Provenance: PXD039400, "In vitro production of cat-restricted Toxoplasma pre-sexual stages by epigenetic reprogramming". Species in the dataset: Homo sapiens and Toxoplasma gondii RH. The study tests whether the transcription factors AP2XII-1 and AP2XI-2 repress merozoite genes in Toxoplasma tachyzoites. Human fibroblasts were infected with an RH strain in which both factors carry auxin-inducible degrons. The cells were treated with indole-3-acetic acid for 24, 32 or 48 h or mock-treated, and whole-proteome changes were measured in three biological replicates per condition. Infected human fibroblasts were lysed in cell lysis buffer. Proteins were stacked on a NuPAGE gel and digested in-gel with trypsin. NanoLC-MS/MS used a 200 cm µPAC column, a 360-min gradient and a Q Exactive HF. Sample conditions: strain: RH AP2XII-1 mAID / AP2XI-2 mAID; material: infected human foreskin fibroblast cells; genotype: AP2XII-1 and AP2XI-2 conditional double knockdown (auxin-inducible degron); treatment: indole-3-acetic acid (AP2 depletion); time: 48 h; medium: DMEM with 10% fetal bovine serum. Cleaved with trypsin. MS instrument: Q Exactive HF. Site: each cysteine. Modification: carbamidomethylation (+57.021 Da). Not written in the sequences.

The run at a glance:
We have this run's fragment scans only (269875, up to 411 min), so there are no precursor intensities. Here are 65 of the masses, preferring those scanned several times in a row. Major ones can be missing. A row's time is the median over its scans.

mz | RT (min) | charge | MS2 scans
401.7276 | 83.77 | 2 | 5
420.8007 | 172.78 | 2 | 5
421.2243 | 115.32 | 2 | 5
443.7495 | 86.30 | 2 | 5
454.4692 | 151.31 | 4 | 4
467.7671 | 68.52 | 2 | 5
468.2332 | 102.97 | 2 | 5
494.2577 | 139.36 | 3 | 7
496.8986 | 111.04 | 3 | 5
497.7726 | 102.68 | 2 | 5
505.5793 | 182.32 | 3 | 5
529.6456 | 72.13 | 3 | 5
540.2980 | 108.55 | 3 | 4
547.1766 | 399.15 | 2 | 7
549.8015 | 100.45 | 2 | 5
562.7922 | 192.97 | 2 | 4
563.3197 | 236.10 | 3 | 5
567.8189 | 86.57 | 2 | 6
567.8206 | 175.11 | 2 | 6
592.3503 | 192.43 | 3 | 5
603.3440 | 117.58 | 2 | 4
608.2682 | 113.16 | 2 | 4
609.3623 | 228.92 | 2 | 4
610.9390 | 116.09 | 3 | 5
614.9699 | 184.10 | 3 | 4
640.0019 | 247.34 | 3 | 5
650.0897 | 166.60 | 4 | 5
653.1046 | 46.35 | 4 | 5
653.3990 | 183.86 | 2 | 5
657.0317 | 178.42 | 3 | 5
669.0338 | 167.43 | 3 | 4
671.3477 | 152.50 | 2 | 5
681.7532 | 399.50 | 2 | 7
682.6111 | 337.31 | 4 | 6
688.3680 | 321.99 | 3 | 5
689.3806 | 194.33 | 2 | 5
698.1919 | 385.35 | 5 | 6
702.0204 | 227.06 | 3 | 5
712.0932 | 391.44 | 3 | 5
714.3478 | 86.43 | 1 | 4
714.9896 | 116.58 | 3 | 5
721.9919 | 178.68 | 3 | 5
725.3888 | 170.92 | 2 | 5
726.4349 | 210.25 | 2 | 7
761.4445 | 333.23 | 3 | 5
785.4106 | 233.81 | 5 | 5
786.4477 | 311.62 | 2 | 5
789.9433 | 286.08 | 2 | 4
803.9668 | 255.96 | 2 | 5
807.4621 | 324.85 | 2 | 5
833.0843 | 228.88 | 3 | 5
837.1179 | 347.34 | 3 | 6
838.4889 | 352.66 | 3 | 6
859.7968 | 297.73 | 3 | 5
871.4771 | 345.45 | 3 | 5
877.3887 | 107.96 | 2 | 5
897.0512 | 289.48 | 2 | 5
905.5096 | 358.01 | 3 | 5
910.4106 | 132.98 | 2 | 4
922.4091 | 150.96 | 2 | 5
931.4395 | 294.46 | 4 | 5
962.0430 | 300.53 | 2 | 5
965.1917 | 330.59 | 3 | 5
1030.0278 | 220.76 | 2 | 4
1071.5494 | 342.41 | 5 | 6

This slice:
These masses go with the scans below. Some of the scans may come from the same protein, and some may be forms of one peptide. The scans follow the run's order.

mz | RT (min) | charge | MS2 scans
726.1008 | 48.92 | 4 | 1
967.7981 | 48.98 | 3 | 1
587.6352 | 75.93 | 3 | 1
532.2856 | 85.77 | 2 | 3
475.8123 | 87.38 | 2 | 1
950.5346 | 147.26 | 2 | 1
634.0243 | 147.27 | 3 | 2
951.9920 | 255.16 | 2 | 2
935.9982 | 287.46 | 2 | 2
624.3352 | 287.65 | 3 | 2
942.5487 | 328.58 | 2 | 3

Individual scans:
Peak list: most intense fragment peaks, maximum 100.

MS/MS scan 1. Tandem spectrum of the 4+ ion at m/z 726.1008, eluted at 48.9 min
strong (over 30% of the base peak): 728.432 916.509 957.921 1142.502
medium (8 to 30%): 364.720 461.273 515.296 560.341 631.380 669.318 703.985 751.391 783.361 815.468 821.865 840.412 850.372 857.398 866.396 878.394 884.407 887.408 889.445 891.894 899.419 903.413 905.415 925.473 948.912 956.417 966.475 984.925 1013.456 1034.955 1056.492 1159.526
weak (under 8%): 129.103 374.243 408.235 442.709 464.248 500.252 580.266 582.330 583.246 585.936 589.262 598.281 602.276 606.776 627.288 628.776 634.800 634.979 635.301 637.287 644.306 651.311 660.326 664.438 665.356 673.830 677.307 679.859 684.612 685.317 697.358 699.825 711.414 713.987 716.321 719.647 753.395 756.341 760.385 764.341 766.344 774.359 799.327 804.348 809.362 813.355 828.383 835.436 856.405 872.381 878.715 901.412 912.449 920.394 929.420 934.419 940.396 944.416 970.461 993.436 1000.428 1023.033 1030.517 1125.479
Annotated peaks: {"y3": 374.24, "y4": 461.27, "y5": 560.34, "y6": 631.38, "y7": 728.43, "y7++": 364.72, "y8": 815.47, "y8++": 408.24, "y9": 916.51, "b5": 598.28, "b6": 669.32, "b7": 783.36, "b8": 884.41, "b8++": 442.71, "b9": 1013.46, "b10": 1142.50, "b12++": 699.83, "b13++": 764.34, "b14++": 821.87, "b15++": 850.37, "b17++": 929.42, "b18++": 957.92, "b19++": 993.44, "y1-H2O": 129.10, "y7-NH3": 711.41, "b5-H2O": 580.27, "b6-H2O": 651.31, "b7-NH3": 766.34, "b8-H2O": 866.40, "b10-NH3": 1125.48, "b11-NH3++": 627.29, "b14-NH3++": 813.36, "b16-H2O++": 891.89, "b17-H2O++": 920.39, "b18-H2O++": 948.91, "b19-NH3++": 984.93, "b20-H2O++": 1034.96, "internal-PAVSNL": 582.33}
Best candidate: KPEENANTEEKQEDGTGGATSPAVSNLK
Estimated confidence: confident, 99%
Other candidates: n/a
From: Nuclear factor NF4 (BN1205_043690, B9Q033, Toxoplasma gondii)

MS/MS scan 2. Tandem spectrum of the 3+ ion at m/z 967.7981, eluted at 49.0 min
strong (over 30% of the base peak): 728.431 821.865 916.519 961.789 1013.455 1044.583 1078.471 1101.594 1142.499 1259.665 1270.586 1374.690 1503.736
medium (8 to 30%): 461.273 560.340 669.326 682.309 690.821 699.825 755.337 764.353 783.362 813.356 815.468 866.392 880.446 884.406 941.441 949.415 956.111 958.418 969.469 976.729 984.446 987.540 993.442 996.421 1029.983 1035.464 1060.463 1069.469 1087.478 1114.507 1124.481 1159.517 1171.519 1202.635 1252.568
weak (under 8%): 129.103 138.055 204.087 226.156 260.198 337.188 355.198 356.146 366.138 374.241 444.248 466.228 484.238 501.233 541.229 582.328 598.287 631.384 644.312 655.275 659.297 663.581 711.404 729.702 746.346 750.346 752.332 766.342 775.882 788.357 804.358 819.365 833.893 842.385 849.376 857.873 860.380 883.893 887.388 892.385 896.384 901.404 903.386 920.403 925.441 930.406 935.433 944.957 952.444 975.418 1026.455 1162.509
The same neutral mass as scan 1, at another charge and at about the same time. Recurring here: that scan's b19++, y3, y4, y5, y6, y7, y8 and y9.
Annotated peaks: {"y2": 260.20, "y3": 374.24, "y4": 461.27, "y5": 560.34, "y6": 631.38, "y7": 728.43, "y8": 815.47, "y9": 916.52, "y10": 987.54, "y11": 1044.58, "y12": 1101.59, "y13": 1202.64, "y14": 1259.67, "y15": 1374.69, "y16": 1503.74, "y18++": 880.45, "y19++": 944.96, "b2": 226.16, "b3": 355.20, "b4": 484.24, "b5": 598.29, "b6": 669.33, "b7": 783.36, "b8": 884.41, "b9": 1013.46, "b10": 1142.50, "b11": 1270.59, "b12++": 699.83, "b13++": 764.35, "b14++": 821.87, "b19++": 993.44, "b21++": 1087.48, "b23++": 1171.52, "y1-H2O": 129.10, "y4-NH3": 444.25, "y7-NH3": 711.40, "b3-H2O": 337.19, "b4-H2O": 466.23, "b7-NH3": 766.34, "b8-H2O": 866.39, "b9-NH3": 996.42, "b10-H2O": 1124.48, "b11-H2O": 1252.57, "b12-H2O++": 690.82, "b13-H2O++": 755.34, "b14-NH3++": 813.36, "b16-NH3++": 892.39, "b17-H2O++": 920.40, "b18-NH3++": 949.42, "b19-H2O++": 984.45, "b20-NH3++": 1035.46, "b21-H2O++": 1078.47, "b23-H2O++": 1162.51, "a10": 1114.51, "precursor-H2O+++": 961.79, "internal-PEE": 356.15, "internal-KQED": 501.23, "internal-PEENA": 541.23, "internal-PAVSNL": 582.33, "internal-PEENAN": 655.28}
Best candidate: KPEENANTEEKQEDGTGGATSPAVSNLK
Estimated confidence: confident, 99%
Other candidates: n/a
From: Nuclear factor NF4 (BN1205_043690, B9Q033, Toxoplasma gondii)

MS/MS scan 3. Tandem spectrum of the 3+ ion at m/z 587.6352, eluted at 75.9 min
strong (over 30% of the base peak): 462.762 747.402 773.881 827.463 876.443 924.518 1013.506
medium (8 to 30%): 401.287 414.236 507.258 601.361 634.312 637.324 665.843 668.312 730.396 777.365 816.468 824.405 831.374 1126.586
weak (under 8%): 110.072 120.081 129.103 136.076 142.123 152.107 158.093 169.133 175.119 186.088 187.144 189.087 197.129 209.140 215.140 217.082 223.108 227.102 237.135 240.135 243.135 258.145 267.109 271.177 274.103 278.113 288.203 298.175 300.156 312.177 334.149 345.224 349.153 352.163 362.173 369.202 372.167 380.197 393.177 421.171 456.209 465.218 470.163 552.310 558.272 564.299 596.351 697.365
Annotated peaks: {"y1": 175.12, "y2": 312.18, "y3": 369.20, "y5": 634.31, "y6": 747.40, "y7": 876.44, "y8": 1013.51, "y8++": 507.26, "y9": 1126.59, "y10++": 637.32, "y11++": 665.84, "y13++": 773.88, "y14++": 824.41, "b2": 215.14, "b10++": 564.30, "y1-NH3": 158.09, "b2-H2O": 197.13, "a2": 187.14, "internal-TS": 189.09, "internal-SE": 217.08, "internal-EL": 243.14, "internal-HE": 267.11, "internal-SEG": 274.10, "internal-SEGF": 421.17, "immonium H": 110.07, "immonium F": 120.08}
Best candidate: LTSEGFIHELQHGHR
Estimated confidence: confident, 99%
Other candidates: n/a
From: Nuclear factor NF4 (BN1205_043690, B9Q033, Toxoplasma gondii)

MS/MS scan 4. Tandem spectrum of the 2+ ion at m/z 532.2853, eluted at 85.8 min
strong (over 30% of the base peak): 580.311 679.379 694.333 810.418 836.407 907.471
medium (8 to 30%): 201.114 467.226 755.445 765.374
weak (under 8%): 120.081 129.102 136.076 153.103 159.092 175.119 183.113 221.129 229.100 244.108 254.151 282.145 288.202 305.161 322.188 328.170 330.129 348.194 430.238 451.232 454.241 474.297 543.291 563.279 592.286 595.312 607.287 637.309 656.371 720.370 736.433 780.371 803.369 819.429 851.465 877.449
Annotated peaks: {"y1": 175.12, "y3": 467.23, "y4": 580.31, "y5": 679.38, "y6": 810.42, "y7": 907.47, "y7++": 454.24, "b3": 254.15, "y4-NH3": 563.28, "y4-NH3++": 282.15, "a2": 129.10, "internal-PM": 229.10, "internal-VPM": 328.17, "immonium Y": 136.08}
Best candidate: GVPMVIYER
Estimated confidence: confident, 99%
Other candidates: n/a
From: Nuclear factor NF4 (BN1205_043690, B9Q033, Toxoplasma gondii)

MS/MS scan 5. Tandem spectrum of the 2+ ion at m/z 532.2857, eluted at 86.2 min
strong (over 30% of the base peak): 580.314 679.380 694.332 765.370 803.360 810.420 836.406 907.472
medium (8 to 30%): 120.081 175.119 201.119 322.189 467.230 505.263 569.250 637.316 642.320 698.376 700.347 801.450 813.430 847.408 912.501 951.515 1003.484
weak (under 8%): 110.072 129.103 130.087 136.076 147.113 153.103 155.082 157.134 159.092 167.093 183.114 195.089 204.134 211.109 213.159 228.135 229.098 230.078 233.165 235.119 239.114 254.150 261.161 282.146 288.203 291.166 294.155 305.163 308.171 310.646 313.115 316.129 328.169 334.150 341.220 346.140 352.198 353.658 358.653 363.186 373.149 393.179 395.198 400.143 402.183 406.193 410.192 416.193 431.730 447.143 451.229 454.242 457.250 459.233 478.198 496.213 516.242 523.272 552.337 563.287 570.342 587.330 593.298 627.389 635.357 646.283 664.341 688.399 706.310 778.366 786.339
Same precursor as scan 4 and at about the same time. Recurring here: that scan's b3, y1, y3, y4, y5, y6, y7 and y7++.
Annotated peaks: {"y1": 175.12, "y3": 467.23, "y4": 580.31, "y5": 679.38, "y6": 810.42, "y7": 907.47, "y7++": 454.24, "b3": 254.15, "y4-NH3": 563.29, "y4-NH3++": 282.15, "a2": 129.10, "precursor-H2O++": 523.27, "internal-VPM": 328.17, "immonium Y": 136.08}
Best candidate: GVPMVIYER
Estimated confidence: confident, 99%
Other candidates: n/a
From: Nuclear factor NF4 (BN1205_043690, B9Q033, Toxoplasma gondii)

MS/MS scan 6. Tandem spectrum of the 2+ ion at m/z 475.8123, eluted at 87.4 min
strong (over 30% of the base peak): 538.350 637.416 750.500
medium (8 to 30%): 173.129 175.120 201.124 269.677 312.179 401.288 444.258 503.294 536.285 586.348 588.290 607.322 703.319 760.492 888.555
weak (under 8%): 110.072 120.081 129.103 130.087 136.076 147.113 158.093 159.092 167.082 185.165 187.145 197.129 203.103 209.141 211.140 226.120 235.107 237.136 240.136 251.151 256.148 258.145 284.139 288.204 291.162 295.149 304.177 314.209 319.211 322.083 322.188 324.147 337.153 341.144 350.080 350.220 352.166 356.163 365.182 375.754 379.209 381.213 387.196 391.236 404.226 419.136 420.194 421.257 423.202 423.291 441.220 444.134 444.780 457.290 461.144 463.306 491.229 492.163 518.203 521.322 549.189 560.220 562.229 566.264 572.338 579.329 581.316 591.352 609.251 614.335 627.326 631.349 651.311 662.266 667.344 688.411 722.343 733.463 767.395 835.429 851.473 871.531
Annotated peaks: {"y1": 175.12, "y2": 288.20, "y3": 401.29, "y4": 538.35, "y4++": 269.68, "y5": 637.42, "y5++": 319.21, "y6": 750.50, "y6++": 375.75, "b2": 201.12, "b3": 314.21, "y1-NH3": 158.09, "y4-NH3": 521.32, "a2": 173.13, "internal-VH-CO": 209.14, "internal-VH": 237.14, "internal-HL": 251.15, "internal-LVH": 350.22, "internal-LVHL": 463.31, "immonium H": 110.07}
Best candidate: TVLVHLLR
Estimated confidence: confident, 99%
Other candidates: n/a
From: Nuclear factor NF4 (BN1205_043690, B9Q033, Toxoplasma gondii)

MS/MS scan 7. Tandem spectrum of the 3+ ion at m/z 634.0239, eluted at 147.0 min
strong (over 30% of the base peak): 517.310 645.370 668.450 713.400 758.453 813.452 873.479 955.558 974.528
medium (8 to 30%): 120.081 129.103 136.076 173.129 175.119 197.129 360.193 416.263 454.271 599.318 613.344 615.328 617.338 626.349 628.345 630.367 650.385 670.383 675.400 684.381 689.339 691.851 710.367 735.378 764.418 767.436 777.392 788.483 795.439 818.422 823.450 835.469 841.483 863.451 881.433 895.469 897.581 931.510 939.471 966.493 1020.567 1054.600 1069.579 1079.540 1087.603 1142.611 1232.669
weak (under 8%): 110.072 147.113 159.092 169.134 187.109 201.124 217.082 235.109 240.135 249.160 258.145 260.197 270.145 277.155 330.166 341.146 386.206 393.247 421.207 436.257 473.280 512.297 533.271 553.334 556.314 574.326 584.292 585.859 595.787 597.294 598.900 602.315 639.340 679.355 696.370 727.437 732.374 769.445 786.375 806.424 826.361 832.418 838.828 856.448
Annotated peaks: {"y1": 175.12, "y4": 416.26, "y5": 517.31, "y6": 645.37, "y7": 758.45, "y8": 873.48, "y9": 974.53, "y10": 1087.60, "b2": 258.15, "b4": 454.27, "b6": 650.39, "b7": 813.45, "b10": 1142.61, "b11++": 628.35, "y8-NH3": 856.45, "y11-H2O": 1232.67, "b2-H2O": 240.14, "b4-H2O": 436.26, "b7-H2O": 795.44, "internal-PV-CO": 169.13, "internal-PV": 197.13, "internal-TD": 217.08, "internal-YL-CO": 249.16, "internal-YL": 277.16, "internal-LTD": 330.17, "internal-PVY": 360.19, "internal-PVYL": 473.28, "internal-PVPVY": 556.31, "internal-PVYLT": 574.33, "immonium Y": 136.08}
Best candidate: EKPVPVYLTDLQTGAIR
Estimated confidence: confident, 99%
Other candidates: n/a
From: Nuclear factor NF4 (BN1205_043690, B9Q033, Toxoplasma gondii)

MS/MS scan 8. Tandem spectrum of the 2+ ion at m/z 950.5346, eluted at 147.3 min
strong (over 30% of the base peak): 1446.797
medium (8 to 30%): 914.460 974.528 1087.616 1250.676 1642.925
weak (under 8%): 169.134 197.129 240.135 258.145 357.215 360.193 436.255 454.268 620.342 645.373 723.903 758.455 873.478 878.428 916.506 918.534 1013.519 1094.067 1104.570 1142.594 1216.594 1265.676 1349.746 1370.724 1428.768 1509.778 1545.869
The same neutral mass as scan 7, in a different charge state and at about the same time. Recurring here: scan 7's b2, b4, y6, y7, y8, y9 and y10.
Annotated peaks: {"y6": 645.37, "y7": 758.46, "y8": 873.48, "y9": 974.53, "y10": 1087.62, "y11": 1250.68, "y12": 1349.75, "y13": 1446.80, "y13++": 723.90, "y14": 1545.87, "y15": 1642.93, "b2": 258.15, "b4": 454.27, "b2-H2O": 240.14, "b4-H2O": 436.26, "internal-PV-CO": 169.13, "internal-PV": 197.13, "internal-PVY": 360.19}
Best candidate: EKPVPVYLTDLQTGAIR
Estimated confidence: confident, 99%
Other candidates: n/a
From: Nuclear factor NF4 (BN1205_043690, B9Q033, Toxoplasma gondii)

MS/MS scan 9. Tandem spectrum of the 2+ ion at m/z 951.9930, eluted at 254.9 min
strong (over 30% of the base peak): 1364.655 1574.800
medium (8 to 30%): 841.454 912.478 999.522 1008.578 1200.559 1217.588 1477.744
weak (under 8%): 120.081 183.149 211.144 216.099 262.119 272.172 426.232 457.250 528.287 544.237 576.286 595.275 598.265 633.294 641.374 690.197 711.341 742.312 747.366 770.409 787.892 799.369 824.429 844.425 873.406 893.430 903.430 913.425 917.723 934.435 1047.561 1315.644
Annotated peaks: {"y2": 272.17, "y4": 457.25, "y5": 528.29, "y6": 641.37, "y7": 770.41, "y8": 841.45, "y9": 912.48, "y10": 999.52, "y11": 1217.59, "y12": 1364.66, "y13": 1477.74, "y14": 1574.80, "y14++": 787.89, "b3": 216.10, "b5": 426.23, "y8-NH3": 824.43, "y11-NH3": 1200.56, "internal-LP-CO": 183.15, "internal-LP": 211.14, "immonium F": 120.08}
Best candidate: SGALPLFW[Dioxidation]SAAELAANPR
Estimated confidence: fairly confident, 90%
Other candidates: n/a
From: Nuclear factor NF4 (BN1205_043690, B9Q033, Toxoplasma gondii)

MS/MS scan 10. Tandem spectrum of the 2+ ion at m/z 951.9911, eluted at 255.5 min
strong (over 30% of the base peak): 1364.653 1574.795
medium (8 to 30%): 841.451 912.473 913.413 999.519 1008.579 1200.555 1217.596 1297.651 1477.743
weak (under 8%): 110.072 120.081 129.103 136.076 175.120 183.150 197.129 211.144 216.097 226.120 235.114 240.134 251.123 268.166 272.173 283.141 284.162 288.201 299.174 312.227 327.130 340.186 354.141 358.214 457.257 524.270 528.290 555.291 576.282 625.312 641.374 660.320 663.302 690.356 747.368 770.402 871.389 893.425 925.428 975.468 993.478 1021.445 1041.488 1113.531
The same precursor as scan 9. The peaks in common include that scan's y7, y8, y9, y10, y11, y12, y13 and y14.
Annotated peaks: {"y1": 175.12, "y2": 272.17, "y4": 457.26, "y5": 528.29, "y6": 641.37, "y7": 770.40, "y8": 841.45, "y9": 912.47, "y10": 999.52, "y11": 1217.60, "y12": 1364.65, "y13": 1477.74, "y14": 1574.80, "b3": 216.10, "y11-NH3": 1200.56, "internal-LP-CO": 183.15, "internal-LP": 211.14, "internal-ANP": 283.14, "internal-PLF": 358.21, "internal-PLFW[Dioxidation]": 576.28, "immonium F": 120.08}
Best candidate: SGALPLFW[Dioxidation]SAAELAANPR
Estimated confidence: fairly confident, 90%
Other candidates: n/a
From: Nuclear factor NF4 (BN1205_043690, B9Q033, Toxoplasma gondii)

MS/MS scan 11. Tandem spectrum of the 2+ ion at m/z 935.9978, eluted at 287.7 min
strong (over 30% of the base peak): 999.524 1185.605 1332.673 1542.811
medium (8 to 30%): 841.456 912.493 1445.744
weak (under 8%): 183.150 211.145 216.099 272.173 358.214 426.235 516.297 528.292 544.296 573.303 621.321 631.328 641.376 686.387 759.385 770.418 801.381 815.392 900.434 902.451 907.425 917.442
Against scan 10, the neutral mass is about 31.99 Da lighter. Shared peaks include scan 10's b3, y2, y5, y6, y7, y8, y9 and y10. Shifted by that mass: scan 10's y11 to 1185.61, y12 to 1332.67, y14 to 1542.81.
Annotated peaks: {"y2": 272.17, "y5": 528.29, "y6": 641.38, "y7": 770.42, "y8": 841.46, "y9": 912.49, "y10": 999.52, "y11": 1185.61, "y12": 1332.67, "y14": 1542.81, "b3": 216.10, "b5": 426.24, "b7": 686.39, "internal-LP-CO": 183.15, "internal-LP": 211.15, "internal-PLF": 358.21, "internal-PLFW": 544.30, "internal-PLFWS": 631.33}
Best candidate: SGALPLFWSAAELAANPR
Estimated confidence: confident, 99%
Other candidates: n/a
From: Nuclear factor NF4 (BN1205_043690, B9Q033, Toxoplasma gondii)

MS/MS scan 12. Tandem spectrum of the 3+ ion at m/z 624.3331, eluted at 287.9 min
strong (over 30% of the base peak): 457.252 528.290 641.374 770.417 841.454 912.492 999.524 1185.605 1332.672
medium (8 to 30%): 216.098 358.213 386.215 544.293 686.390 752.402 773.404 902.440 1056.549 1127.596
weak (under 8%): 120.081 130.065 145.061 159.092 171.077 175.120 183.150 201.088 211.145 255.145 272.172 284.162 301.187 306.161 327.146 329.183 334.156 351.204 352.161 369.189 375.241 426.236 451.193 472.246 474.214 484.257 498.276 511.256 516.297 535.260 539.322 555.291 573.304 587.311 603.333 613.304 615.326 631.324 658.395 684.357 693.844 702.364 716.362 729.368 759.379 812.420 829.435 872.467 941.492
The same neutral mass as scan 11, at another charge and at about the same time. The peaks in common include scan 11's y5, y6, y7, y8, y9, y10, y11 and y12.
Annotated peaks: {"y1": 175.12, "y2": 272.17, "y3": 386.22, "y4": 457.25, "y5": 528.29, "y6": 641.37, "y7": 770.42, "y8": 841.45, "y9": 912.49, "y10": 999.52, "y11": 1185.61, "y12": 1332.67, "b2": 145.06, "b3": 216.10, "b4": 329.18, "b5": 426.24, "b6": 539.32, "b7": 686.39, "b8": 872.47, "y2-NH3": 255.15, "y3-NH3": 369.19, "y7-H2O": 752.40, "b9-H2O": 941.49, "a4": 301.19, "a7": 658.40, "internal-LP-CO": 183.15, "internal-AE": 201.09, "internal-LP": 211.15, "internal-FW-CO": 306.16, "internal-FW": 334.16, "internal-PLF": 358.21, "internal-PLFW": 544.29, "internal-PLFWS": 631.32, "internal-PLFWSA": 702.36, "immonium F": 120.08, "immonium W": 159.09}
Best candidate: SGALPLFWSAAELAANPR
Estimated confidence: confident, 99%
Other candidates: n/a
From: Nuclear factor NF4 (BN1205_043690, B9Q033, Toxoplasma gondii)

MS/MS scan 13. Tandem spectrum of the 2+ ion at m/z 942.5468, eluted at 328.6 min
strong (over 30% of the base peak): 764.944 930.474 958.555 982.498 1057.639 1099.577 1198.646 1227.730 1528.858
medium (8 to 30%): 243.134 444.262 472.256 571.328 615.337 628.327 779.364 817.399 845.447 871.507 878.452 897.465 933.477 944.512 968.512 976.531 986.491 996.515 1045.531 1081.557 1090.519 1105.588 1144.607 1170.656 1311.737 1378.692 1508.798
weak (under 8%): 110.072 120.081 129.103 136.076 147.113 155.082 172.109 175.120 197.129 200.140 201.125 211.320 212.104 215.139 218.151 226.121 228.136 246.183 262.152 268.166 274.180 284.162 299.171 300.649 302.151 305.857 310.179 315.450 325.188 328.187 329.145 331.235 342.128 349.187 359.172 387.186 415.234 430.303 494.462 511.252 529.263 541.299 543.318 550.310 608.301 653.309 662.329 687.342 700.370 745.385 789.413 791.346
Annotated peaks: {"y1": 147.11, "y2": 218.15, "y3": 331.24, "y4": 430.30, "y10": 958.56, "y11": 1057.64, "y13": 1227.73, "y16": 1528.86, "y16++": 764.94, "b2": 243.13, "y1-H2O": 129.10, "y2-H2O": 200.14, "y2-NH3": 201.13, "a2": 215.14, "internal-IPG": 268.17, "internal-PGF": 302.15, "internal-VDL": 328.19, "internal-GGVD": 329.15, "internal-PGFG": 359.17, "internal-IPGF": 415.23, "internal-PGFGL": 472.26, "internal-PGFGLV": 571.33, "immonium F": 120.08}
Best candidate: LEIPGFGLVSGGVDLVIAK
Estimated confidence: confident, 99%
Other candidates: n/a
From: Nuclear factor NF4 (BN1205_043690, B9Q033, Toxoplasma gondii)

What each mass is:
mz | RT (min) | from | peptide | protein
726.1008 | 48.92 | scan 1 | KPEENANTEEKQEDGTGGATSPAVSNLK | Nuclear factor NF4 (B9Q033)
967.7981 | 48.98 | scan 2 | KPEENANTEEKQEDGTGGATSPAVSNLK | Nuclear factor NF4 (B9Q033)
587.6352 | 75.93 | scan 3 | LTSEGFIHELQHGHR | Nuclear factor NF4 (B9Q033)
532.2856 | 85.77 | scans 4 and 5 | GVPMVIYER | Nuclear factor NF4 (B9Q033)
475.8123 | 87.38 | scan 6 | TVLVHLLR | Nuclear factor NF4 (B9Q033)
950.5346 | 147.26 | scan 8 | EKPVPVYLTDLQTGAIR | Nuclear factor NF4 (B9Q033)
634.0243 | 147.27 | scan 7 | EKPVPVYLTDLQTGAIR | Nuclear factor NF4 (B9Q033)
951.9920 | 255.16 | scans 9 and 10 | SGALPLFW[Dioxidation]SAAELAANPR | Nuclear factor NF4 (B9Q033)
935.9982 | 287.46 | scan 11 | SGALPLFWSAAELAANPR | Nuclear factor NF4 (B9Q033)
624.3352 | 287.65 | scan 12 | SGALPLFWSAAELAANPR | Nuclear factor NF4 (B9Q033)
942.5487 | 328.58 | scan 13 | LEIPGFGLVSGGVDLVIAK | Nuclear factor NF4 (B9Q033)

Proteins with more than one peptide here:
- Scans 1, 2, 3, 4, 5, 6, 7, 8, 9, 10, 11, 12 and 13: 7 peptides of Nuclear factor NF4 (BN1205_043690, B9Q033, Toxoplasma gondii). These scans cover residues 6-23, 45-72, 125-143, 188-212 and 221-244 of its 497 residues.